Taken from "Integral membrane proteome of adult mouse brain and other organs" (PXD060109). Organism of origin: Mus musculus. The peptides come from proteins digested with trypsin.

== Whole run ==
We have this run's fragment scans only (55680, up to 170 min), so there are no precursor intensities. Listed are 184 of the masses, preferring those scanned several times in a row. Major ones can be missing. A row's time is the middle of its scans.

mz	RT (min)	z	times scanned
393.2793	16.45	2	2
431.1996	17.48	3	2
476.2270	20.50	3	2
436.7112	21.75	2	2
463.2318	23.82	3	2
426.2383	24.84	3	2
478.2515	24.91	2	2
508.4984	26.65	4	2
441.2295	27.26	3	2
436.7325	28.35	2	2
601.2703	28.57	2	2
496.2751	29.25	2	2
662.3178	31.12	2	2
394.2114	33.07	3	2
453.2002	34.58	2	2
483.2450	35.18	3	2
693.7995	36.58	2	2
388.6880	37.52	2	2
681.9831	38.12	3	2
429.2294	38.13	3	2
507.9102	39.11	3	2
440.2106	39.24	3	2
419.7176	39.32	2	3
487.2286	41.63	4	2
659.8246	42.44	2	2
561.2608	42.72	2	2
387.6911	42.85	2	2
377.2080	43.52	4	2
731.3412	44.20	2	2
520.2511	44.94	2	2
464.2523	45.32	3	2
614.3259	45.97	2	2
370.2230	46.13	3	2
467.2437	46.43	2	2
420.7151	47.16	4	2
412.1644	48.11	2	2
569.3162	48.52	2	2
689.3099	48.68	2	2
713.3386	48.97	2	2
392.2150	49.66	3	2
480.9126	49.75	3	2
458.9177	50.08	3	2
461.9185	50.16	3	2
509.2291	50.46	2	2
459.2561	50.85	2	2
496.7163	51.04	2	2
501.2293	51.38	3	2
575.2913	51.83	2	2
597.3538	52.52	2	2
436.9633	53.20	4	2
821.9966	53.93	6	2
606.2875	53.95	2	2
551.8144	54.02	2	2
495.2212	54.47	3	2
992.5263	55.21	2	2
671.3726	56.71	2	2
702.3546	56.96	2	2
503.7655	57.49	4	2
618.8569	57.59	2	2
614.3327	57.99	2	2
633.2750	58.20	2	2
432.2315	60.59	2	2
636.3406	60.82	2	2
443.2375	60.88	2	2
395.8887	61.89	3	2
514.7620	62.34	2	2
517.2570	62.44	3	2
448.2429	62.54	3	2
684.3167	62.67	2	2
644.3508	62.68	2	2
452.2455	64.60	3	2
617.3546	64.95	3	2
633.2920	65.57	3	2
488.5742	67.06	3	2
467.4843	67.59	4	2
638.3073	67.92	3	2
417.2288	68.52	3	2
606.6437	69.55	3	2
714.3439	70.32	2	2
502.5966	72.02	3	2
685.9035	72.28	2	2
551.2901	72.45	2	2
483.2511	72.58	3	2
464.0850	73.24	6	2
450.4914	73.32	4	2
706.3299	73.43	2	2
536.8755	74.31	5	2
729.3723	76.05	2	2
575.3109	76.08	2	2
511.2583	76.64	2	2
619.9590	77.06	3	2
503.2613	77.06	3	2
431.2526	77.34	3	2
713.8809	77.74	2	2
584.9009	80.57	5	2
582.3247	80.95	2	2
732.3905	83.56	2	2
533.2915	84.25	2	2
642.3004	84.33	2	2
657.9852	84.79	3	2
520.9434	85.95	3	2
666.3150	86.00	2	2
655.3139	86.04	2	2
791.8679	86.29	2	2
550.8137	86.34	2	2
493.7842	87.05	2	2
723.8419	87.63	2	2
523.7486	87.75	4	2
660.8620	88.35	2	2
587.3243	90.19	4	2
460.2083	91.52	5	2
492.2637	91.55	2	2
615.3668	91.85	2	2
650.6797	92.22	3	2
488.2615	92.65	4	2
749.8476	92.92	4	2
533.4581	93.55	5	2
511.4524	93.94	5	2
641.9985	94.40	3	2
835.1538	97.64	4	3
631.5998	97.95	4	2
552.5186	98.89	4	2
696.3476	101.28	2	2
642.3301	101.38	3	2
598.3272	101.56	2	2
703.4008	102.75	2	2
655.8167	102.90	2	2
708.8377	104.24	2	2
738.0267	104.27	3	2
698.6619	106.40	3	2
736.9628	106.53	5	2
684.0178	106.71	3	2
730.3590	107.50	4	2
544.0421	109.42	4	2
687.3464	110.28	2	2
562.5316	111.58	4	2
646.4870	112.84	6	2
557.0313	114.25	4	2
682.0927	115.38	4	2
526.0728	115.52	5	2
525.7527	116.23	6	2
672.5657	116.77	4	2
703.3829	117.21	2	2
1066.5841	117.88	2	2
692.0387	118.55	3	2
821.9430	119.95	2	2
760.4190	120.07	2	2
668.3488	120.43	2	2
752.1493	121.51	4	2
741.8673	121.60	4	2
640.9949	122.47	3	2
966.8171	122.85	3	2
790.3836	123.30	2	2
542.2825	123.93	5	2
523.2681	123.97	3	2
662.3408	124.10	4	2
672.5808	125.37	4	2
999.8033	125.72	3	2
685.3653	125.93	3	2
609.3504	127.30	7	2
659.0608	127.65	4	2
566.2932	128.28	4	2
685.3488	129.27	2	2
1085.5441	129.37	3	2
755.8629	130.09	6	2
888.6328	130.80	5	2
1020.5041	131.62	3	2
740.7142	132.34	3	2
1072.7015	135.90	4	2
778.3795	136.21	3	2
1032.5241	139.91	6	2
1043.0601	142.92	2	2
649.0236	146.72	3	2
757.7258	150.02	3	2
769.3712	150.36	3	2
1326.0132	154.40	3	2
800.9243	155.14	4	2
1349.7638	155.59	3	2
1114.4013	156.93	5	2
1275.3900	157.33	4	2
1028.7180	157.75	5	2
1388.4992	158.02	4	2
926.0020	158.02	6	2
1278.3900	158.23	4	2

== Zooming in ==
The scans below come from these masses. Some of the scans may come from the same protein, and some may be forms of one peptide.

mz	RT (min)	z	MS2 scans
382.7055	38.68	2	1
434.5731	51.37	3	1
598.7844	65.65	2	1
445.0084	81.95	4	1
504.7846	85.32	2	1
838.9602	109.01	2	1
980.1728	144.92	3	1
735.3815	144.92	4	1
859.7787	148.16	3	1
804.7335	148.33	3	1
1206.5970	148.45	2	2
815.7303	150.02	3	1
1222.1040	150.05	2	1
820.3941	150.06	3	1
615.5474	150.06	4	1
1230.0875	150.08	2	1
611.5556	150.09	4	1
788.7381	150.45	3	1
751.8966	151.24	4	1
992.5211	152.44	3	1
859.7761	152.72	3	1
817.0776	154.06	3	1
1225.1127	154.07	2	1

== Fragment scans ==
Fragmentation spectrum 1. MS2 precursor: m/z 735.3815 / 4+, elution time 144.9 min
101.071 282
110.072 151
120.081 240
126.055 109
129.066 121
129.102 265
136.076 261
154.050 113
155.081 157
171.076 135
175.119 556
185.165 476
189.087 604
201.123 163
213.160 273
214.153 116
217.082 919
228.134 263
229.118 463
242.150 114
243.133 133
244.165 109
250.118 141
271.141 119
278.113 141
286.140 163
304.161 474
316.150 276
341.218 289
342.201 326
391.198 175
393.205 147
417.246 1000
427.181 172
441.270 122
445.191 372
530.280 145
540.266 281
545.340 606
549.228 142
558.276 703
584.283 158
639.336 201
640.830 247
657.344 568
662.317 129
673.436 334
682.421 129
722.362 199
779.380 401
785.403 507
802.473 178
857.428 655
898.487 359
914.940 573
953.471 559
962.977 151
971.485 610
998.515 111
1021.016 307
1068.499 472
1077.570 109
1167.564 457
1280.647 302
Peak labels: 175.119 [y1], 304.161 [y2], 417.246 [y3], 545.340 [y4], 673.436 [y5], 802.473 [y6], 953.471 [y7], 1068.499 [y8], 1167.564 [y9], 584.283 [y9++], 1280.647 [y10], 640.830 [y10++], 722.362 [y11++], 779.380 [y12++], 857.428 [y14++], 914.940 [y15++], 971.485 [y16++], 1021.016 [y17++], 217.082 [b2], 316.150 [b3], 445.191 [b4], 558.276 [b5], 657.344 [b6], 785.403 [b7], 898.487 [b8], 962.977 [y16-NH3++], 427.181 [b4-H2O], 540.266 [b5-H2O], 639.336 [b6-H2O], 189.087 [a2], 530.280 [a5], 185.165 [internal LV-CO], 201.123 [internal EV-CO], 213.160 [internal LV], 214.153 [internal QI-CO], 228.134 [internal VQ], 229.118 [internal EV], 242.150 [internal QI], 243.133 [internal EL], 250.118 [internal NY-CO], 271.141 [internal GVN], 278.113 [internal NY], 286.140 [internal IDG], 341.218 [internal LVQ], 342.201 [internal VEL], 391.198 [internal NYL], 441.270 [internal VELV], 101.071 [immonium Q], 136.076 [immonium Y]
First choice: SEVELVQIVIDGVNYLVDC(triox)EKKLER
Assignment confidence: high
Source protein: Creatine kinase S-type, mitochondrial (Ckmt2, Q6P8J7)

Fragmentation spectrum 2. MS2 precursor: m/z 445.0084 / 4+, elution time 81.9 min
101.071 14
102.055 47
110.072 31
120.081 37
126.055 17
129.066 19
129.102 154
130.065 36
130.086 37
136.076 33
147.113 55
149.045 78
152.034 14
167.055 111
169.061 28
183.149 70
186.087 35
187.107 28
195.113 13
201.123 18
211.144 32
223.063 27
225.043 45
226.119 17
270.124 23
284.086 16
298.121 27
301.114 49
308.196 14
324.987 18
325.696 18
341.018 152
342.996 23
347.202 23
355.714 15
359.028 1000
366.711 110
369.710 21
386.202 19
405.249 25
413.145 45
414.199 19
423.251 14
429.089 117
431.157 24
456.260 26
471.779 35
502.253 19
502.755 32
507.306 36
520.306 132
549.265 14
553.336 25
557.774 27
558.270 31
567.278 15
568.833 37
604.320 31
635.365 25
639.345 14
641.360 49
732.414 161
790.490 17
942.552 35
Peak labels: 147.113 [y1], 507.306 [y4], 635.365 [y5], 732.414 [y6], 366.711 [y6++], 423.251 [y7++], 942.552 [y8], 471.779 [y8++], 520.306 [y9++], 347.202 [y9+++], 568.833 [y10++], 186.087 [b2], 301.114 [b3], 414.199 [b4], 641.360 [b6], 369.710 [b7++], 129.102 [y1-H2O], 130.086 [y1-NH3], 169.061 [b2-NH3], 284.086 [b3-NH3], 386.202 [a4], 308.196 [internal PPL], 405.249 [internal PPPL], 101.071 [immonium Q], 120.081 [immonium F]
First choice: GQDIKVPPPLPQFGRK
Assignment confidence: very high
Source protein: Creatine kinase S-type, mitochondrial (Ckmt2, Q6P8J7)

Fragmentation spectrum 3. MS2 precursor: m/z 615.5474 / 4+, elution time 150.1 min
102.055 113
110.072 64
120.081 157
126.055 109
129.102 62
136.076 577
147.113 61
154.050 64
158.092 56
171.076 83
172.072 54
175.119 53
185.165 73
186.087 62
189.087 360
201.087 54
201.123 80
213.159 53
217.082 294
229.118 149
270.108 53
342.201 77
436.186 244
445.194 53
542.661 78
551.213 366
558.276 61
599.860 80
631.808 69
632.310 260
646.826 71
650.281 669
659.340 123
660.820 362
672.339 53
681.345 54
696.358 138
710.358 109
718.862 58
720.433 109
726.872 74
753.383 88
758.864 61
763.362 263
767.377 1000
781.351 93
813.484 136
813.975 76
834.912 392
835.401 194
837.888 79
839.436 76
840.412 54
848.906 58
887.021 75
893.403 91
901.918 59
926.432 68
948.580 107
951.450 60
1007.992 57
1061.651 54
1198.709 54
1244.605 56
Relative to scan 1, this peptide measures about 479.34 Da lighter. Shared peaks include that scan's b2, b4 and b5. Moved by the same mass, divided by the ion's charge: that scan's y17++ to 781.351 (y13++ here).
Peak labels: 147.113 [y1], 436.186 [y3], 551.213 [y4], 650.281 [y5], 763.362 [y6], 926.432 [y7], 781.351 [y13++], 837.888 [y14++], 901.918 [y15++], 951.450 [y16++], 1007.992 [y17++], 217.082 [b2], 445.194 [b4], 558.276 [b5], 129.102 [y1-H2O], 893.403 [y15-NH3++], 189.087 [a2], 342.201 [internal VEL], 102.055 [immonium E], 136.076 [immonium Y]
First choice: SEVELVQIVIDGVNYLVDC(cam)EK with a calcium ion in place of two protons (+37.947 Da); the site is not settled
Assignment confidence: high
Source protein: Creatine kinase S-type, mitochondrial (Ckmt2, Q6P8J7)

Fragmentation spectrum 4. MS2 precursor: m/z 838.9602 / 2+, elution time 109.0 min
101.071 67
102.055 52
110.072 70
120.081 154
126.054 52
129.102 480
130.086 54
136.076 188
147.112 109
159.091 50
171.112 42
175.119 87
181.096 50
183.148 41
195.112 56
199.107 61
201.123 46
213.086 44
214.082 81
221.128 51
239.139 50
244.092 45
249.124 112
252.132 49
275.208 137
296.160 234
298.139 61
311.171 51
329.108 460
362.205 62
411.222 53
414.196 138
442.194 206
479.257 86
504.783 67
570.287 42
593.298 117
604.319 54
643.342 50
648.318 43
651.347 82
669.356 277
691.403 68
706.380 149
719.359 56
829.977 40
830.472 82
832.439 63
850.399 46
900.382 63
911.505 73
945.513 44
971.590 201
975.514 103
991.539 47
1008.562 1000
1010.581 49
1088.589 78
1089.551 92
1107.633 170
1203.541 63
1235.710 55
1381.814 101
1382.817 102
Peak labels: 175.119 [y1], 604.319 [y5], 911.505 [y8], 1008.562 [y9], 504.783 [y9++], 1107.633 [y10], 1235.710 [y11], 214.082 [b2], 329.108 [b3], 442.194 [b4], 570.287 [b5], 669.356 [b6], 991.539 [y9-NH3], 651.347 [b6-H2O], 414.196 [a4], 195.112 [internal PP], 244.092 [internal QD], 101.071 [immonium Q], 120.081 [immonium F]
First choice: (fo)-GQDIKVPPPLPQFGR
Assignment confidence: moderate
Source protein: Creatine kinase S-type, mitochondrial (Ckmt2, Q6P8J7), if the peptide is right

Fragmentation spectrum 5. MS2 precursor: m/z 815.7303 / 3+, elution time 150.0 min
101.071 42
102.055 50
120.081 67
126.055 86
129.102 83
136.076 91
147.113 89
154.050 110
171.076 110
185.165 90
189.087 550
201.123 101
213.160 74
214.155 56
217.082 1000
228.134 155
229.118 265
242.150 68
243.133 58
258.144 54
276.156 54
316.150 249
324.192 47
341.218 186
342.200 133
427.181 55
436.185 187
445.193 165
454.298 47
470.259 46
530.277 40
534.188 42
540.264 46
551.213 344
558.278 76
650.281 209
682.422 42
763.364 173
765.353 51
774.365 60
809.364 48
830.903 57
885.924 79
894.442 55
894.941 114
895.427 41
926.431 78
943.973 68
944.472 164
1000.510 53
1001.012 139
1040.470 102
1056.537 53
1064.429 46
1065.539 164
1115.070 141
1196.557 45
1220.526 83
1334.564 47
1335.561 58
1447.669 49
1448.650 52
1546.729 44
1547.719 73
Against scan 3, this peptide measures about 13.99 Da lighter. Shared peaks include that scan's b4, b5, y1, y3, y4, y5, y6 and y7. Moved by the same mass, divided by the ion's charge: scan 3's y13++ to 774.365, y14++ to 830.903, y15++ to 894.941, y16++ to 944.472, y17++ to 1001.012.
Peak labels: 147.113 [y1], 276.156 [y2], 436.185 [y3], 551.213 [y4], 650.281 [y5], 763.364 [y6], 926.431 [y7], 1040.470 [y8], 1196.557 [y10], 1335.561 [y11], 1448.650 [y12], 1547.719 [y13], 774.365 [y13++], 830.903 [y14++], 894.941 [y15++], 944.472 [y16++], 1001.012 [y17++], 1065.539 [y18++], 1115.070 [y19++], 217.082 [b2], 316.150 [b3], 445.193 [b4], 558.278 [b5], 129.102 [y1-H2O], 258.144 [y2-H2O], 534.188 [y4-NH3], 765.353 [y13-H2O++], 885.924 [y15-H2O++], 1056.537 [y18-H2O++], 427.181 [b4-H2O], 540.264 [b5-H2O], 189.087 [a2], 185.165 [internal LV-CO], 201.123 [internal EV-CO], 213.160 [internal LV], 214.155 [internal QI-CO], 228.134 [internal VQ], 229.118 [internal EV], 242.150 [internal QI], 243.133 [internal EL], 324.192 [internal VEL-H2O], 341.218 [internal LVQ], 342.200 [internal VEL], 470.259 [internal ELVQ], 101.071 [immonium Q], 102.055 [immonium E], 136.076 [immonium Y]
First choice: SEVELVQIVIDGVNYLVDC(cam)EK plus an aluminium ion in place of three protons (+23.958 Da), site not determined
Assignment confidence: high
Source protein: Creatine kinase S-type, mitochondrial (Ckmt2, Q6P8J7)

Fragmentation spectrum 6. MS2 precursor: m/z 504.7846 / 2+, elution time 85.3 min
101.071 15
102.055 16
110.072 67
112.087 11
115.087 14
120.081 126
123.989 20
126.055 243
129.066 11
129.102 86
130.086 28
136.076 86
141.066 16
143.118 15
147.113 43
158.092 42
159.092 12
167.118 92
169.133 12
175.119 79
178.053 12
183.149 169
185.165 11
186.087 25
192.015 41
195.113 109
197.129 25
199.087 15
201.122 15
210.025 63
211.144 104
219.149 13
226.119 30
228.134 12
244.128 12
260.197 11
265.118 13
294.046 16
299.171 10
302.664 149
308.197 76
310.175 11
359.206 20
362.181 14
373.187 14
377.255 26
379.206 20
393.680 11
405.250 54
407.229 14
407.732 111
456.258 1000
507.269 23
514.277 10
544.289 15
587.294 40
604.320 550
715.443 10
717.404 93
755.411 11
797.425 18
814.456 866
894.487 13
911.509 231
Peak labels: 175.119 [y1], 379.206 [y3], 507.269 [y4], 604.320 [y5], 302.664 [y5++], 717.404 [y6], 359.206 [y6++], 814.456 [y7], 407.732 [y7++], 911.509 [y8], 456.258 [y8++], 195.113 [b2], 405.250 [b4], 158.092 [y1-NH3], 362.181 [y3-NH3], 587.294 [y5-NH3], 797.425 [y7-NH3], 894.487 [y8-NH3], 167.118 [a2], 377.255 [a4], 183.149 [internal PL-CO], 211.144 [internal PL], 226.119 [internal PQ], 308.197 [internal PPL], 373.187 [internal PQF], 101.071 [immonium Q], 112.087 [immonium R-NH3], 120.081 [immonium F]
First choice: PPPLPQFGR
Assignment confidence: very high
Source protein: Creatine kinase S-type, mitochondrial (Ckmt2, Q6P8J7)

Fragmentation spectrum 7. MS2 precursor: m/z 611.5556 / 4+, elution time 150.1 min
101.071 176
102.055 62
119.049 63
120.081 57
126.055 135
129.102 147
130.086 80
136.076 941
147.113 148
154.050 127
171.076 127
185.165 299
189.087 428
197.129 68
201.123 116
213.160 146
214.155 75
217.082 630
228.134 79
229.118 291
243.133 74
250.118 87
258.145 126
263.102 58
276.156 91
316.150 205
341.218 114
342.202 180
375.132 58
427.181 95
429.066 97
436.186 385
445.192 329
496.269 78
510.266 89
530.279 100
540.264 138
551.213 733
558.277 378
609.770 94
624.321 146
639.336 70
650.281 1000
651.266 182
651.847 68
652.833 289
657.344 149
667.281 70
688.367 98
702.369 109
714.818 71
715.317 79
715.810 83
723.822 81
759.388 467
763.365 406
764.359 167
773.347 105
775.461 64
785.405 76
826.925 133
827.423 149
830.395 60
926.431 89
Relative to scan 5, the neutral mass is about 1.98 Da lighter. The peaks in common include that scan's b5, y1, y2, y3, y4, y5, y6 and y7.
Peak labels: 147.113 [y1], 276.156 [y2], 436.186 [y3], 551.213 [y4], 650.281 [y5], 763.365 [y6], 926.431 [y7], 217.082 [b2], 316.150 [b3], 445.192 [b4], 558.277 [b5], 657.344 [b6], 785.405 [b7], 129.102 [y1-H2O], 130.086 [y1-NH3], 258.145 [y2-H2O], 715.317 [y12-NH3++], 764.359 [y13-H2O++], 427.181 [b4-H2O], 540.264 [b5-H2O], 639.336 [b6-H2O], 189.087 [a2], 530.279 [a5], 185.165 [internal LV-CO], 201.123 [internal EV-CO], 213.160 [internal LV], 228.134 [internal VQ], 229.118 [internal EV], 243.133 [internal EL], 341.218 [internal LVQ], 342.202 [internal VEL], 375.132 [internal VDC(cam)], 101.071 [immonium Q], 102.055 [immonium E], 136.076 [immonium Y]
First choice: SEVELVQIVIDGVNYLVDC(cam)EK + a sodium ion in place of a proton (+21.982 Da) (site open)
Assignment confidence: high
Source protein: Creatine kinase S-type, mitochondrial (Ckmt2, Q6P8J7)

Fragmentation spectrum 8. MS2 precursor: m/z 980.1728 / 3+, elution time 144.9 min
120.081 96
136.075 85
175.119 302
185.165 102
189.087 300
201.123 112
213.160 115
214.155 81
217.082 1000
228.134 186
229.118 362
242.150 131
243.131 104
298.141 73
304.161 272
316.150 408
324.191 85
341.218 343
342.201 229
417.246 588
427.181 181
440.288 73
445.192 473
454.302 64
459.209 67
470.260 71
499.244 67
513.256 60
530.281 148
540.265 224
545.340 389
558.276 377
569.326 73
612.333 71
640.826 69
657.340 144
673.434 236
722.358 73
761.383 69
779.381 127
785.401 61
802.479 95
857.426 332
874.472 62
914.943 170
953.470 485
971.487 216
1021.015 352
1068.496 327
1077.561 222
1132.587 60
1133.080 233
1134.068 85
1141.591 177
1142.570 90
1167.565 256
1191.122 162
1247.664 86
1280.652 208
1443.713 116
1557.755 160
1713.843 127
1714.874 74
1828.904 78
The same neutral mass as scan 1, in a different charge state and at about the same time. The peaks in common include that scan's y10, y10++, y11++, y12++, y14++, y15++, y16++ and y17++.
Peak labels: 175.119 [y1], 304.161 [y2], 417.246 [y3], 545.340 [y4], 673.434 [y5], 802.479 [y6], 953.470 [y7], 1068.496 [y8], 1167.565 [y9], 1280.652 [y10], 640.826 [y10++], 1443.713 [y11], 722.358 [y11++], 1557.755 [y12], 779.381 [y12++], 1713.843 [y14], 857.426 [y14++], 914.943 [y15++], 971.487 [y16++], 1021.015 [y17++], 1077.561 [y18++], 1141.591 [y19++], 1191.122 [y20++], 1247.664 [y21++], 217.082 [b2], 316.150 [b3], 445.192 [b4], 558.276 [b5], 657.340 [b6], 785.401 [b7], 1132.587 [y19-H2O++], 1133.080 [y19-NH3++], 298.141 [b3-H2O], 427.181 [b4-H2O], 540.265 [b5-H2O], 189.087 [a2], 530.281 [a5], 185.165 [internal LV-CO], 201.123 [internal EV-CO], 213.160 [internal LV], 214.155 [internal QI-CO], 228.134 [internal VQ], 229.118 [internal EV], 242.150 [internal QI], 243.131 [internal EL], 324.191 [internal VEL-H2O], 341.218 [internal LVQ], 342.201 [internal VEL], 440.288 [internal VQIV], 454.302 [internal LVQI], 470.260 [internal ELVQ], 136.075 [immonium Y]
First choice: SEVELVQIVIDGVNYLVDC(triox)EKKLER
Assignment confidence: high
Source protein: Creatine kinase S-type, mitochondrial (Ckmt2, Q6P8J7)

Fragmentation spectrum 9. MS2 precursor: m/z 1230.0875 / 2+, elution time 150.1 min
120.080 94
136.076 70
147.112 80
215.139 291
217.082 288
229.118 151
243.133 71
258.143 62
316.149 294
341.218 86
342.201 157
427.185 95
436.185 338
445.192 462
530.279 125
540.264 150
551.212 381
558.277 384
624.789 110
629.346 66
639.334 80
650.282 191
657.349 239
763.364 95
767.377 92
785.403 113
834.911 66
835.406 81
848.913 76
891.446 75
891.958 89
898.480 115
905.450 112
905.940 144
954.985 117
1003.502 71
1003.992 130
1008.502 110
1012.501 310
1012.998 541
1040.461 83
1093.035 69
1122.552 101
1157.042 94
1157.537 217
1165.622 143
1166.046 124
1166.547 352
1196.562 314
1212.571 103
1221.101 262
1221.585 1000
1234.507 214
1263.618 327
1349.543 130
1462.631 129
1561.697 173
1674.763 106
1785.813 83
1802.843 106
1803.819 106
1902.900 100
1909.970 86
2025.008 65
Same neutral mass as scan 3, in a different charge state and at about the same time. Recurring here: that scan's b2, b4, b5, y1, y3, y4, y5 and y6.
Peak labels: 147.112 [y1], 436.185 [y3], 551.212 [y4], 650.282 [y5], 763.364 [y6], 1040.461 [y8], 1196.562 [y10], 1349.543 [y11], 1462.631 [y12], 1561.697 [y13], 1674.763 [y14], 1802.843 [y15], 217.082 [b2], 316.149 [b3], 445.192 [b4], 558.277 [b5], 657.349 [b6], 785.403 [b7], 898.480 [b8], 1263.618 [b11], 258.143 [y2-H2O], 1785.813 [y15-NH3], 427.185 [b4-H2O], 540.264 [b5-H2O], 639.334 [b6-H2O], 530.279 [a5], 629.346 [a6], 1221.101 [precursor-H2O++], 1221.585 [precursor-NH3++], 215.139 [internal EL-CO], 229.118 [internal EV], 243.133 [internal EL], 341.218 [internal LVQ], 342.201 [internal VEL], 136.076 [immonium Y]
First choice: SEVELVQIVIDGVNYLVDC(cam)EK and a calcium ion in place of two protons (+37.947 Da), position not fixed by the fragments
Assignment confidence: high
Source protein: Creatine kinase S-type, mitochondrial (Ckmt2, Q6P8J7)

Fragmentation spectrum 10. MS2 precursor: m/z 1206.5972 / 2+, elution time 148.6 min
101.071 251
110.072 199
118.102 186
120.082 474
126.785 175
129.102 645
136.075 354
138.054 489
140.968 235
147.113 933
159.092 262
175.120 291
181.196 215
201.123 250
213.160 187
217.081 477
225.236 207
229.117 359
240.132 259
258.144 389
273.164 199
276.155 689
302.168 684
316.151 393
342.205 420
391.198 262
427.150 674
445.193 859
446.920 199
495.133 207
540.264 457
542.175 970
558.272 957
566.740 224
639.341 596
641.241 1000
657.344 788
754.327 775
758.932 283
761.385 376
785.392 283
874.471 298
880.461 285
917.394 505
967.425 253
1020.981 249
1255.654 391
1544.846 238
Relative to scan 8, this peptide measures about 526.32 Da lighter. Recurring here: scan 8's b2, b3, b4, b5, b6 and b7. Moved by the same mass: that scan's y5 to 147.113 (y1 here), y6 to 276.155 (y2 here), y7 to 427.150 (y3 here), y8 to 542.175 (y4 here), y9 to 641.241 (y5 here).
Peak labels: 147.113 [y1], 276.155 [y2], 427.150 [y3], 542.175 [y4], 641.241 [y5], 754.327 [y6], 917.394 [y7], 217.081 [b2], 316.151 [b3], 445.193 [b4], 558.272 [b5], 657.344 [b6], 785.392 [b7], 129.102 [y1-H2O], 258.144 [y2-H2O], 540.264 [b5-H2O], 639.341 [b6-H2O], 880.461 [b8-H2O], 201.123 [internal EV-CO], 213.160 [internal LV], 229.117 [internal EV], 391.198 [internal NYL], 101.071 [immonium Q], 136.075 [immonium Y]
First choice: SEVELVQIVIDGVNYLVDC(triox)EK
Assignment confidence: high
Source protein: Creatine kinase S-type, mitochondrial (Ckmt2, Q6P8J7)

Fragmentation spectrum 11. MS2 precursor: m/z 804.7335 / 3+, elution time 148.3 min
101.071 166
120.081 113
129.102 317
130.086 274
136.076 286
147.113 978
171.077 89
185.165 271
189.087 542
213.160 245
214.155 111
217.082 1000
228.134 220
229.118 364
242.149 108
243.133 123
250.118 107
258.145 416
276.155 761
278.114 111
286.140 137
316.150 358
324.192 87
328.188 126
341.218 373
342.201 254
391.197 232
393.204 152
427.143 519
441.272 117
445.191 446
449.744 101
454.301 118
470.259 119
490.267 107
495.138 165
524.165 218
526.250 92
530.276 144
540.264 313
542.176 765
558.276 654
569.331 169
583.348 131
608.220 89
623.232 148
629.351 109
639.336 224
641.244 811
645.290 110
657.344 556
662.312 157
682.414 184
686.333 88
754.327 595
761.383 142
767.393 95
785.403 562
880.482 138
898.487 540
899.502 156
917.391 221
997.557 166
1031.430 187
The same neutral mass as scan 10, in a different charge state and at about the same time. The peaks in common include that scan's b6, b7, y1, y2, y4, y5, y6 and y7.
Peak labels: 147.113 [y1], 276.155 [y2], 542.176 [y4], 641.244 [y5], 754.327 [y6], 917.391 [y7], 1031.430 [y8], 217.082 [b2], 316.150 [b3], 445.191 [b4], 558.276 [b5], 657.344 [b6], 785.403 [b7], 898.487 [b8], 997.557 [b9], 129.102 [y1-H2O], 130.086 [y1-NH3], 258.145 [y2-H2O], 524.165 [y4-H2O], 623.232 [y5-H2O], 540.264 [b5-H2O], 639.336 [b6-H2O], 767.393 [b7-H2O], 880.482 [b8-H2O], 189.087 [a2], 629.351 [a6], 185.165 [internal LV-CO], 213.160 [internal LV], 214.155 [internal QI-CO], 228.134 [internal VQ], 229.118 [internal EV], 242.149 [internal QI], 243.133 [internal EL], 250.118 [internal NY-CO], 278.114 [internal NY], 286.140 [internal IDG], 324.192 [internal VEL-H2O], 328.188 [internal VID], 341.218 [internal LVQ], 342.201 [internal VEL], 391.197 [internal NYL], 441.272 [internal VELV], 454.301 [internal LVQI], 470.259 [internal ELVQ], 490.267 [internal VNYL], 495.138 [internal VDC(triox)E], 101.071 [immonium Q], 136.076 [immonium Y]
First choice: SEVELVQIVIDGVNYLVDC(triox)EK
Assignment confidence: high
Source protein: Creatine kinase S-type, mitochondrial (Ckmt2, Q6P8J7)

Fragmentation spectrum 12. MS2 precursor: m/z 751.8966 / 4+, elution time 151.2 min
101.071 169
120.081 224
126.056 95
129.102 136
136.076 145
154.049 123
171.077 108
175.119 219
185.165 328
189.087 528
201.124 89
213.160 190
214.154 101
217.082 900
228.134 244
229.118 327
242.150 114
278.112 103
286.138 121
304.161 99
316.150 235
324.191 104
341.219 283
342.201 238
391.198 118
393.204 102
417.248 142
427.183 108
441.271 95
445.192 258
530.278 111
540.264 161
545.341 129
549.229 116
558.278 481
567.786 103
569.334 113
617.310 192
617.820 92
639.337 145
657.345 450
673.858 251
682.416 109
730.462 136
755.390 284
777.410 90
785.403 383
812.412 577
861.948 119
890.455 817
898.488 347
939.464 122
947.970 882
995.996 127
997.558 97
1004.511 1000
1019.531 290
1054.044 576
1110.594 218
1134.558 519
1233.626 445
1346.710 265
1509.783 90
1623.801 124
Against scan 1, the neutral mass is about 66.06 Da heavier. Shared peaks include that scan's b5, b6, b7, b8, y1, y2, y3 and y4. Shifted by that mass, divided by the ion's charge: that scan's y7 to 1019.531, y8 to 1134.558, y9 to 1233.626, y9++ to 617.310, y10 to 1346.710.
Peak labels: 175.119 [y1], 304.161 [y2], 417.248 [y3], 545.341 [y4], 730.462 [y5], 1019.531 [y7], 1134.558 [y8], 567.786 [y8++], 1233.626 [y9], 617.310 [y9++], 1346.710 [y10], 673.858 [y10++], 1509.783 [y11], 755.390 [y11++], 812.412 [y12++], 861.948 [y13++], 890.455 [y14++], 947.970 [y15++], 1004.511 [y16++], 1054.044 [y17++], 1110.594 [y18++], 217.082 [b2], 316.150 [b3], 445.192 [b4], 558.278 [b5], 657.345 [b6], 785.403 [b7], 898.488 [b8], 997.558 [b9], 939.464 [y15-NH3++], 995.996 [y16-NH3++], 427.183 [b4-H2O], 540.264 [b5-H2O], 639.337 [b6-H2O], 189.087 [a2], 530.278 [a5], 185.165 [internal LV-CO], 201.124 [internal EV-CO], 213.160 [internal LV], 214.154 [internal QI-CO], 228.134 [internal VQ], 229.118 [internal EV], 242.150 [internal QI], 278.112 [internal NY], 286.138 [internal IDG], 324.191 [internal VEL-H2O], 341.219 [internal LVQ], 342.201 [internal VEL], 391.198 [internal NYL], 441.271 [internal VELV], 101.071 [immonium Q], 136.076 [immonium Y]
First choice: SEVELVQIVIDGVNYLVDC(cam)EK(cam)KLER
Assignment confidence: high
Source protein: Creatine kinase S-type, mitochondrial (Ckmt2, Q6P8J7)

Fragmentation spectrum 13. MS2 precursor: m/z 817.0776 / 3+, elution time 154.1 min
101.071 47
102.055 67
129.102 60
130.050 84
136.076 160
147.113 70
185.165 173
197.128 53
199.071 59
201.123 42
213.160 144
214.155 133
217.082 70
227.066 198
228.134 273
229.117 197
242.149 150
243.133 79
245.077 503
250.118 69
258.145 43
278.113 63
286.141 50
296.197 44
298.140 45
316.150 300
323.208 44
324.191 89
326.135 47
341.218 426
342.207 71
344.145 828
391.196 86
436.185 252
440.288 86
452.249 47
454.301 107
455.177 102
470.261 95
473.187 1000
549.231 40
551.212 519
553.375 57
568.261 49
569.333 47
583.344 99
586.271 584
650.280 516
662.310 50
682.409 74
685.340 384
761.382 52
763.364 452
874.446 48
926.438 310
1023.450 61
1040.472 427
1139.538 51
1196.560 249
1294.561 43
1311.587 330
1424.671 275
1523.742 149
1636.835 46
Relative to scan 5, the neutral mass is about 4.04 Da heavier. The peaks in common include that scan's y1, y3, y4, y5, y6, y8 and y10.
Peak labels: 147.113 [y1], 436.185 [y3], 551.212 [y4], 650.280 [y5], 763.364 [y6], 1040.472 [y8], 1139.538 [y9], 1196.560 [y10], 1311.587 [y11], 1424.671 [y12], 1523.742 [y13], 1636.835 [y14], 245.077 [b2], 344.145 [b3], 473.187 [b4], 586.271 [b5], 685.340 [b6], 129.102 [y1-H2O], 258.145 [y2-H2O], 1023.450 [y8-NH3], 1294.561 [y11-NH3], 227.066 [b2-H2O], 326.135 [b3-H2O], 455.177 [b4-H2O], 568.261 [b5-H2O], 217.082 [a2], 316.150 [a3], 185.165 [internal LV-CO], 201.123 [internal EV-CO], 213.160 [internal LV], 214.155 [internal QI-CO], 228.134 [internal VQ], 229.117 [internal EV], 242.149 [internal QI], 243.133 [internal EL], 250.118 [internal NY-CO], 278.113 [internal NY], 286.141 [internal IDG], 341.218 [internal LVQ], 391.196 [internal NYL], 440.288 [internal VQIV], 454.301 [internal LVQI], 470.261 [internal ELVQ], 101.071 [immonium Q], 102.055 [immonium E], 136.076 [immonium Y]
First choice: (fo)-SEVELVQIVIDGVNYLVDC(cam)EK
Assignment confidence: high
Could also be: S(fo)EVELVQIVIDGVNYLVDC(cam)EK (very low)
Positional isomers that this scan does not fully resolve.
Source protein: Creatine kinase S-type, mitochondrial (Ckmt2, Q6P8J7)

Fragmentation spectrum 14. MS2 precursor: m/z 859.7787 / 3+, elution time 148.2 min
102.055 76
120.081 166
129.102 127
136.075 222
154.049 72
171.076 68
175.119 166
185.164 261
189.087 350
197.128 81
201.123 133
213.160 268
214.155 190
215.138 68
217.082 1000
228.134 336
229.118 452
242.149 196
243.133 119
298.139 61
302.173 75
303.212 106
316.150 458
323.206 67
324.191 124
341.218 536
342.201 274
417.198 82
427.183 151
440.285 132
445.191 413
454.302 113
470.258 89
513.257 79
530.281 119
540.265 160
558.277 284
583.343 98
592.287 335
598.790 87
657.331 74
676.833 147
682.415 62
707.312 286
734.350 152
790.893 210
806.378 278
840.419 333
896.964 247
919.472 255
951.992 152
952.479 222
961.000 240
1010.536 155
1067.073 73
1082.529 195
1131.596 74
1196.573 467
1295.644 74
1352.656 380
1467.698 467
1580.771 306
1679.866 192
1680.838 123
Peak labels: none
First choice: unassigned

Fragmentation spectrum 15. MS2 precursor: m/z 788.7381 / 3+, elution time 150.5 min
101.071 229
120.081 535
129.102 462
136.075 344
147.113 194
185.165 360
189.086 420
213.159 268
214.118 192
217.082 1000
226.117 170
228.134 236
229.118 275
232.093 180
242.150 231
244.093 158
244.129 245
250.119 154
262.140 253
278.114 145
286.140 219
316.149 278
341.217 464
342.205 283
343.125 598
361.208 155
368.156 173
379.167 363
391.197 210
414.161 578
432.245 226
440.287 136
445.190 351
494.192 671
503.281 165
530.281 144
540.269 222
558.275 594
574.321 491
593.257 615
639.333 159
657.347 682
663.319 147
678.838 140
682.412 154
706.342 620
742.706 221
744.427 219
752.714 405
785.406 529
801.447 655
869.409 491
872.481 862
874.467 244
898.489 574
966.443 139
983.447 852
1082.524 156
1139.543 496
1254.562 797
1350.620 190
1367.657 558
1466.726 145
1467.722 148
Relative to scan 11, this peptide measures about 47.99 Da lighter. The peaks in common include scan 11's b2, b3, b4, b5, b6, b7, b8 and y1. Shifted by that mass: scan 11's y4 to 494.192, y5 to 593.257, y6 to 706.342, y7 to 869.409, y8 to 983.447.
Peak labels: 147.113 [y1], 379.167 [y3], 494.192 [y4], 593.257 [y5], 706.342 [y6], 869.409 [y7], 983.447 [y8], 1082.524 [y9], 1139.543 [y10], 1254.562 [y11], 1367.657 [y12], 1466.726 [y13], 217.082 [b2], 316.149 [b3], 445.190 [b4], 558.275 [b5], 657.347 [b6], 785.406 [b7], 898.489 [b8], 129.102 [y1-H2O], 966.443 [y8-NH3], 1350.620 [y12-NH3], 540.269 [b5-H2O], 639.333 [b6-H2O], 189.086 [a2], 530.281 [a5], 185.165 [internal LV-CO], 213.159 [internal LV], 214.118 [internal VN], 228.134 [internal VQ], 229.118 [internal EV], 242.150 [internal QI], 250.119 [internal NY-CO], 278.114 [internal NY], 286.140 [internal IDG], 341.217 [internal LVQ], 342.205 [internal VEL], 391.197 [internal NYL], 440.287 [internal VQIV], 101.071 [immonium Q], 136.075 [immonium Y], 1467.722 [y13 isotope]
First choice: SEVELVQIVIDGVNYLVDCEK
Assignment confidence: very high
Source protein: Creatine kinase S-type, mitochondrial (Ckmt2, Q6P8J7)

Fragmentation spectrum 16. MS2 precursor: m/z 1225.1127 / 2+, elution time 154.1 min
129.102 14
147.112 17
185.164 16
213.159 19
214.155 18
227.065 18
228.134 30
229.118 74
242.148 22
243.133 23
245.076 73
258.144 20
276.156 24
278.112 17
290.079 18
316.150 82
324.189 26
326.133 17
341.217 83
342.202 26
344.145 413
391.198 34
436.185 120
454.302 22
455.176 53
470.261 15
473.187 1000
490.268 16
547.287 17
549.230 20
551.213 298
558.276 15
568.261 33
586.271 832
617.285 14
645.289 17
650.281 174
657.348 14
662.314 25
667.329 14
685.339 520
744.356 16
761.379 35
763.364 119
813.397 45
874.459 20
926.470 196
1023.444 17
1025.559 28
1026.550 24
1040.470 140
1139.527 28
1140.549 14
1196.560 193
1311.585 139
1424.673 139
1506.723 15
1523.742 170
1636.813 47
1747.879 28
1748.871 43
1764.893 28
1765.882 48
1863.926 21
The same neutral mass as scan 13, in a different charge state and at about the same time. The peaks in common include that scan's y5, y6, y8, y10, y11, y12, y13 and y14.
Peak labels: 147.112 [y1], 276.156 [y2], 436.185 [y3], 551.213 [y4], 650.281 [y5], 763.364 [y6], 1040.470 [y8], 1196.560 [y10], 1311.585 [y11], 1424.673 [y12], 1523.742 [y13], 1636.813 [y14], 1764.893 [y15], 245.076 [b2], 344.145 [b3], 473.187 [b4], 586.271 [b5], 685.339 [b6], 813.397 [b7], 129.102 [y1-H2O], 258.144 [y2-H2O], 1023.444 [y8-NH3], 1506.723 [y13-NH3], 227.065 [b2-H2O], 326.133 [b3-H2O], 455.176 [b4-H2O], 568.261 [b5-H2O], 667.329 [b6-H2O], 316.150 [a3], 558.276 [a5], 657.348 [a6], 185.164 [internal LV-CO], 213.159 [internal LV], 214.155 [internal QI-CO], 228.134 [internal VQ], 229.118 [internal EV], 242.148 [internal QI], 243.133 [internal EL], 278.112 [internal NY], 290.079 [internal C(cam)E], 324.189 [internal VEL-H2O], 341.217 [internal LVQ], 342.202 [internal VEL], 391.198 [internal NYL], 454.302 [internal LVQI], 470.261 [internal ELVQ], 490.268 [internal VNYL], 1765.882 [y15 isotope]
First choice: (fo)-SEVELVQIVIDGVNYLVDC(cam)EK
Assignment confidence: high
Source protein: Creatine kinase S-type, mitochondrial (Ckmt2, Q6P8J7)

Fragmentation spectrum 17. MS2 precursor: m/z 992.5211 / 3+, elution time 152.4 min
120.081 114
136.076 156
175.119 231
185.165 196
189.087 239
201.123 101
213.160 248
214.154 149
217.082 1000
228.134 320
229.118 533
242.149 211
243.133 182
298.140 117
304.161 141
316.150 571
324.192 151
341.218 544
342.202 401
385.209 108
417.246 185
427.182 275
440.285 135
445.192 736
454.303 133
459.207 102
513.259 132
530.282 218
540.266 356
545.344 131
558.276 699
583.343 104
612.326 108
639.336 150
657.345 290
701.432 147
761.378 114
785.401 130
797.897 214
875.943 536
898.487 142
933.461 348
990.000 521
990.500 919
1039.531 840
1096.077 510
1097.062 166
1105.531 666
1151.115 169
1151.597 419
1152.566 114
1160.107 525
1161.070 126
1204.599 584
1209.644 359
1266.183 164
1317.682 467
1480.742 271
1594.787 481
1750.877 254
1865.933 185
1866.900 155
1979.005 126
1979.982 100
Against scan 12, this peptide measures about 29.02 Da lighter. Recurring here: that scan's b5, b6, b7, b8, y1, y2, y3 and y4. Shifted by that mass: that scan's y5 to 701.432, y7 to 990.500, y8 to 1105.531, y9 to 1204.599, y10 to 1317.682.
Peak labels: 175.119 [y1], 304.161 [y2], 417.246 [y3], 545.344 [y4], 701.432 [y5], 990.500 [y7], 1105.531 [y8], 1204.599 [y9], 1317.682 [y10], 1480.742 [y11], 1594.787 [y12], 797.897 [y12++], 1750.877 [y14], 875.943 [y14++], 933.461 [y15++], 1979.005 [y16], 990.000 [y16++], 1039.531 [y17++], 1096.077 [y18++], 1160.107 [y19++], 1209.644 [y20++], 1266.183 [y21++], 217.082 [b2], 316.150 [b3], 445.192 [b4], 558.276 [b5], 657.345 [b6], 785.401 [b7], 898.487 [b8], 1151.597 [y19-NH3++], 298.140 [b3-H2O], 427.182 [b4-H2O], 540.266 [b5-H2O], 639.336 [b6-H2O], 189.087 [a2], 530.282 [a5], 185.165 [internal LV-CO], 201.123 [internal EV-CO], 213.160 [internal LV], 214.154 [internal QI-CO], 228.134 [internal VQ], 229.118 [internal EV], 242.149 [internal QI], 243.133 [internal EL], 324.192 [internal VEL-H2O], 341.218 [internal LVQ], 342.202 [internal VEL], 385.209 [internal VIDG], 440.285 [internal VQIV], 454.303 [internal LVQI], 136.076 [immonium Y]
First choice: SEVELVQIVIDGVNYLVDC(cam)EK(fo)KLER
Assignment confidence: high
Could also be: SEVELVQIVIDGVNYLVDC(cam)EKK(fo)LER (very low)
Positional isomers that this scan does not fully resolve.
Source protein: Creatine kinase S-type, mitochondrial (Ckmt2, Q6P8J7)

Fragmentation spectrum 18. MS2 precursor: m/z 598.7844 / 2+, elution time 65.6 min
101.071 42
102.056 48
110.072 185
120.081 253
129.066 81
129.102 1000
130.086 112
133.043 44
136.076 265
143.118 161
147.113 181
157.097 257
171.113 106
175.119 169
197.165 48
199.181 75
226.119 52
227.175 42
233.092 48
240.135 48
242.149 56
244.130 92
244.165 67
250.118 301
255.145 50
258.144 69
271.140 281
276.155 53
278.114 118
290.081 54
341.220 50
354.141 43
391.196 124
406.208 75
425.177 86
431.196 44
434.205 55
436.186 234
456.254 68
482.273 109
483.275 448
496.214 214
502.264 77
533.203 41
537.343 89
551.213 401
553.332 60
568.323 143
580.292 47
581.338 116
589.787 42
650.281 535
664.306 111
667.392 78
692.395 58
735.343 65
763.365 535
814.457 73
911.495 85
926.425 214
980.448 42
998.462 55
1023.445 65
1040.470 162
Against scan 7, the neutral mass is about 1246.64 Da lighter. The peaks in common include that scan's y1, y2, y3, y4, y5, y6 and y7.
Peak labels: 147.113 [y1], 276.155 [y2], 436.186 [y3], 551.213 [y4], 650.281 [y5], 763.365 [y6], 926.425 [y7], 1040.470 [y8], 157.097 [b2], 271.140 [b3], 434.205 [b4], 130.086 [y1-NH3], 258.144 [y2-H2O], 533.203 [y4-H2O], 1023.445 [y8-NH3], 129.102 [a2], 406.208 [a4], 250.118 [internal NY-CO], 278.114 [internal NY], 290.081 [internal C(cam)E], 391.196 [internal NYL], 102.056 [immonium E], 133.043 [immonium C(cam)], 136.076 [immonium Y]
First choice: GVNYLVDC(cam)EK
Assignment confidence: very high
Source protein: Creatine kinase S-type, mitochondrial (Ckmt2, Q6P8J7)

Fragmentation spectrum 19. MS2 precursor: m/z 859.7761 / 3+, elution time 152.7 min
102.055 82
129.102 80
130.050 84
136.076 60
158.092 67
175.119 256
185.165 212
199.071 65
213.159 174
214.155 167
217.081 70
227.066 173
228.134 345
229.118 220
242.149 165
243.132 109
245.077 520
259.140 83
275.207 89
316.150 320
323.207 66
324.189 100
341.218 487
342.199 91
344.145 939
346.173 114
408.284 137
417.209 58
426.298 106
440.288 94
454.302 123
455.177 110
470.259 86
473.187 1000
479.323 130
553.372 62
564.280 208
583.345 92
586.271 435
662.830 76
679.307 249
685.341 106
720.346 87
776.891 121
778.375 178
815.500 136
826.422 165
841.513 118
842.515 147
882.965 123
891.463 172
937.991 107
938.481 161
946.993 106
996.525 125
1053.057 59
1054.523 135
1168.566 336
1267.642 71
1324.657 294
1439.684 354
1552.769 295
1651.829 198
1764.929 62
Against scan 13, the neutral mass is about 128.10 Da heavier. The peaks in common include scan 13's b2, b3, b4, b5 and b6. Moved by the same mass: scan 13's y1 to 275.207 (y2 here), y3 to 564.280 (y4 here), y4 to 679.307 (y5 here), y5 to 778.375 (y6 here), y6 to 891.463 (y7 here).
Peak labels: 275.207 [y2], 564.280 [y4], 679.307 [y5], 778.375 [y6], 891.463 [y7], 1054.523 [y8], 1168.566 [y9], 1267.642 [y10], 1324.657 [y11], 662.830 [y11++], 1439.684 [y12], 720.346 [y12++], 1552.769 [y13], 776.891 [y13++], 1651.829 [y14], 826.422 [y14++], 1764.929 [y15], 882.965 [y15++], 946.993 [y16++], 996.525 [y17++], 245.077 [b2], 344.145 [b3], 473.187 [b4], 586.271 [b5], 685.341 [b6], 129.102 [y1-H2O], 937.991 [y16-H2O++], 938.481 [y16-NH3++], 227.066 [b2-H2O], 455.177 [b4-H2O], 217.081 [a2], 316.150 [a3], 185.165 [internal LV-CO], 213.159 [internal LV], 214.155 [internal QI-CO], 228.134 [internal VQ], 229.118 [internal EV], 242.149 [internal QI], 243.132 [internal EL], 341.218 [internal LVQ], 440.288 [internal VQIV], 454.302 [internal LVQI], 470.259 [internal ELVQ], 102.055 [immonium E], 136.076 [immonium Y]
First choice: (fo)-SEVELVQIVIDGVNYLVDC(cam)EKK
Assignment confidence: high
Could also be: S(fo)EVELVQIVIDGVNYLVDC(cam)EKK (very low)
Positional isomers that this scan does not fully resolve.
Source protein: Creatine kinase S-type, mitochondrial (Ckmt2, Q6P8J7)

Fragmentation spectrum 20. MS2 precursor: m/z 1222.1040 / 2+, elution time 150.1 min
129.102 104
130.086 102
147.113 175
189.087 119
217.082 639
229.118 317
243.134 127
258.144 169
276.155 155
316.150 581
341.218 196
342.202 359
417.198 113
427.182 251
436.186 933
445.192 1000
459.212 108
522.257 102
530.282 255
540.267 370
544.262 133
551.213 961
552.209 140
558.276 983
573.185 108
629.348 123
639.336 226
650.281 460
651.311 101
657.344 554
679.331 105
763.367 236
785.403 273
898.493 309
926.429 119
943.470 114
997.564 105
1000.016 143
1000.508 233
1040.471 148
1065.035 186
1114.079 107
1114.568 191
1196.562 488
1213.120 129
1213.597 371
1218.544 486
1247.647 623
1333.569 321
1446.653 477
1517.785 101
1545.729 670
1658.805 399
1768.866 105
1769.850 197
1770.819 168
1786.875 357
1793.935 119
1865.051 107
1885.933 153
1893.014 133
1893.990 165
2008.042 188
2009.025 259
The same neutral mass as scan 7, in a different charge state and at about the same time. Recurring here: that scan's b7, y1, y2, y3, y4, y5, y6 and y7.
Peak labels: 147.113 [y1], 276.155 [y2], 436.186 [y3], 551.213 [y4], 650.281 [y5], 763.367 [y6], 926.429 [y7], 1040.471 [y8], 1196.562 [y10], 1333.569 [y11], 1446.653 [y12], 1545.729 [y13], 1658.805 [y14], 1786.875 [y15], 1885.933 [y16], 943.470 [y16++], 1000.016 [y17++], 217.082 [b2], 316.150 [b3], 445.192 [b4], 558.276 [b5], 657.344 [b6], 785.403 [b7], 898.493 [b8], 997.564 [b9], 1247.647 [b11], 1517.785 [b14], 1793.935 [b16], 129.102 [y1-H2O], 130.086 [y1-NH3], 258.144 [y2-H2O], 1768.866 [y15-H2O], 1769.850 [y15-NH3], 427.182 [b4-H2O], 540.267 [b5-H2O], 639.336 [b6-H2O], 189.087 [a2], 417.198 [a4], 530.282 [a5], 629.348 [a6], 1213.597 [precursor-NH3++], 229.118 [internal EV], 243.134 [internal EL], 341.218 [internal LVQ], 342.202 [internal VEL]
First choice: SEVELVQIVIDGVNYLVDC(cam)EK and a sodium ion in place of a proton (+21.982 Da), position not fixed by the fragments
Assignment confidence: high
Source protein: Creatine kinase S-type, mitochondrial (Ckmt2, Q6P8J7)

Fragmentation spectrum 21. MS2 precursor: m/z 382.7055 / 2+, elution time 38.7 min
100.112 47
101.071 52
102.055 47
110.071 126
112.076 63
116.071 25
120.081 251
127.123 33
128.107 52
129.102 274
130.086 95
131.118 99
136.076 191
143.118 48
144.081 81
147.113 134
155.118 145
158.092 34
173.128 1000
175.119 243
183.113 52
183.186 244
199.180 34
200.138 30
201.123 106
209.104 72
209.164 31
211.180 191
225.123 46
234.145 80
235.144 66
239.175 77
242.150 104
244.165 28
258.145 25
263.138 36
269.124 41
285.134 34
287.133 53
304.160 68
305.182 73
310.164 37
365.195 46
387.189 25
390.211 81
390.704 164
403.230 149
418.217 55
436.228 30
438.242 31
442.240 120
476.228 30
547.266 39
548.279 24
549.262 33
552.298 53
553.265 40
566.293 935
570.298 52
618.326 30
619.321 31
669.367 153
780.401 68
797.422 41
Peak labels: none
First choice: no reliable match

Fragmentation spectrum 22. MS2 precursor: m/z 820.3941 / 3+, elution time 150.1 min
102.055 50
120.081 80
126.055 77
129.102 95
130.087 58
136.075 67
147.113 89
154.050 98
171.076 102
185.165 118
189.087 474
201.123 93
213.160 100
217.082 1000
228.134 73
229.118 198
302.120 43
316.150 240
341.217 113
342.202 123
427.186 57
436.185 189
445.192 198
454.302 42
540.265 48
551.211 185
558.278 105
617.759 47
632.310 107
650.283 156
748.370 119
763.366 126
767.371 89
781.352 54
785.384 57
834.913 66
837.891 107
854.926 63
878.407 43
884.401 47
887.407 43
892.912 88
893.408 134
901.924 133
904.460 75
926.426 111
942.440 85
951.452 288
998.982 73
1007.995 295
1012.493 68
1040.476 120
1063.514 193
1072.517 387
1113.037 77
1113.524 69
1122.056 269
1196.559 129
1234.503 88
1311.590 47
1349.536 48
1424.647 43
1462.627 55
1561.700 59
Same neutral mass as scan 9, in a different charge state and at about the same time. The peaks in common include that scan's y4, y5, y6, y8, y10, y11, y12 and y13.
Peak labels: 147.113 [y1], 436.185 [y3], 551.211 [y4], 650.283 [y5], 763.366 [y6], 926.426 [y7], 1040.476 [y8], 1196.559 [y10], 1349.536 [y11], 1462.627 [y12], 1561.700 [y13], 781.352 [y13++], 837.891 [y14++], 901.924 [y15++], 951.452 [y16++], 1007.995 [y17++], 1072.517 [y18++], 1122.056 [y19++], 748.370 [y19+++], 217.082 [b2], 316.150 [b3], 445.192 [b4], 558.278 [b5], 129.102 [y1-H2O], 130.087 [y1-NH3], 892.912 [y15-H2O++], 893.408 [y15-NH3++], 942.440 [y16-H2O++], 998.982 [y17-H2O++], 1063.514 [y18-H2O++], 1113.037 [y19-H2O++], 427.186 [b4-H2O], 540.265 [b5-H2O], 189.087 [a2], 185.165 [internal LV-CO], 201.123 [internal EV-CO], 213.160 [internal LV], 228.134 [internal VQ], 229.118 [internal EV], 341.217 [internal LVQ], 342.202 [internal VEL], 454.302 [internal LVQI], 102.055 [immonium E], 136.075 [immonium Y]
First choice: SEVELVQIVIDGVNYLVDC(cam)EK, carrying a calcium ion in place of two protons (+37.947 Da) at an undetermined site
Assignment confidence: high
Source protein: Creatine kinase S-type, mitochondrial (Ckmt2, Q6P8J7)

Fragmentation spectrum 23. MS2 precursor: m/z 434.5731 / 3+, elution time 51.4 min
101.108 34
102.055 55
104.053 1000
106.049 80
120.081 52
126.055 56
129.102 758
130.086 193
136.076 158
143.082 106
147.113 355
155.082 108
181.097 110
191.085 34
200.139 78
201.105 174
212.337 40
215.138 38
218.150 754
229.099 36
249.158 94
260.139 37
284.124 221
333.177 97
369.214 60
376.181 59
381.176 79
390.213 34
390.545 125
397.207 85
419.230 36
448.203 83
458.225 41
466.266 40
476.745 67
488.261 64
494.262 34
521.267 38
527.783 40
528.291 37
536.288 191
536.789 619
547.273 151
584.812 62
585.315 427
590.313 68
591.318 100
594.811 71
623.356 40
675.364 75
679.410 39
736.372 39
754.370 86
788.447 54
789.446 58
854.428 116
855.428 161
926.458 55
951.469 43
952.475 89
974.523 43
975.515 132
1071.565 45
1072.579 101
Peak labels: none
First choice: not identified
Some peaks fit a peptide that may have been co-isolated: MPPGEIKVDDAK, charge 3, m/z 433.89; its peaks: 147.113 [y1], 218.150 [y2], 229.099 [b2], 333.177 [y3], 448.203 [y4], 547.273 [y5], 675.364 [y6], 788.447 [y7], 1071.565 [y10]

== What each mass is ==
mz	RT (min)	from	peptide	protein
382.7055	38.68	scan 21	unknown	-
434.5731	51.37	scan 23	unknown	-
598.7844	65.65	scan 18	GVNYLVDC(cam)EK	Ckmt2
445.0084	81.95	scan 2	GQDIKVPPPLPQFGRK	Ckmt2
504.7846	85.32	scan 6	PPPLPQFGR	Ckmt2
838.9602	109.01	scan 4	(fo)-GQDIKVPPPLPQFGR (uncertain)	Ckmt2, if the peptide is right
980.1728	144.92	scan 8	SEVELVQIVIDGVNYLVDC(triox)EKKLER	Ckmt2
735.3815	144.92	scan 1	SEVELVQIVIDGVNYLVDC(triox)EKKLER	Ckmt2
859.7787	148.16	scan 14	unknown	-
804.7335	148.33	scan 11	SEVELVQIVIDGVNYLVDC(triox)EK	Ckmt2
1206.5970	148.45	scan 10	SEVELVQIVIDGVNYLVDC(triox)EK	Ckmt2
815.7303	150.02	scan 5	SEVELVQIVIDGVNYLVDC(cam)EK plus an aluminium ion in place of three protons (+23.958 Da), site not determined	Ckmt2
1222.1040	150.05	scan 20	SEVELVQIVIDGVNYLVDC(cam)EK and a sodium ion in place of a proton (+21.982 Da), position not fixed by the fragments	Ckmt2
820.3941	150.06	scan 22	SEVELVQIVIDGVNYLVDC(cam)EK with a calcium ion in place of two protons (+37.947 Da) (unlocalised)	Ckmt2
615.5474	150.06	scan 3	SEVELVQIVIDGVNYLVDC(cam)EK plus a calcium ion in place of two protons (+37.947 Da), site not determined	Ckmt2
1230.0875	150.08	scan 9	SEVELVQIVIDGVNYLVDC(cam)EK and a calcium ion in place of two protons (+37.947 Da), position not fixed by the fragments	Ckmt2
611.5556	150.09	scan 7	SEVELVQIVIDGVNYLVDC(cam)EK + a sodium ion in place of a proton (+21.982 Da) (site open)	Ckmt2
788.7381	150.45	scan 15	SEVELVQIVIDGVNYLVDCEK	Ckmt2
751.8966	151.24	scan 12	SEVELVQIVIDGVNYLVDC(cam)EK(cam)KLER	Ckmt2
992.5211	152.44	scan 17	SEVELVQIVIDGVNYLVDC(cam)EK(fo)KLER (site uncertain)	Ckmt2
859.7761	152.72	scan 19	(fo)-SEVELVQIVIDGVNYLVDC(cam)EKK (site uncertain)	Ckmt2
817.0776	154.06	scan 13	(fo)-SEVELVQIVIDGVNYLVDC(cam)EK (site uncertain)	Ckmt2
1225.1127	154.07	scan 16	(fo)-SEVELVQIVIDGVNYLVDC(cam)EK	Ckmt2

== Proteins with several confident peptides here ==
- Scans 1, 2, 3, 5, 6, 7, 8, 9, 10, 11, 12, 13, 15, 16, 17, 18, 19, 20 and 22: 6 peptides of Creatine kinase S-type, mitochondrial (Ckmt2, Q6P8J7). These scans cover residues 379-419 of its 419 residues. Scan 4 may belong here too.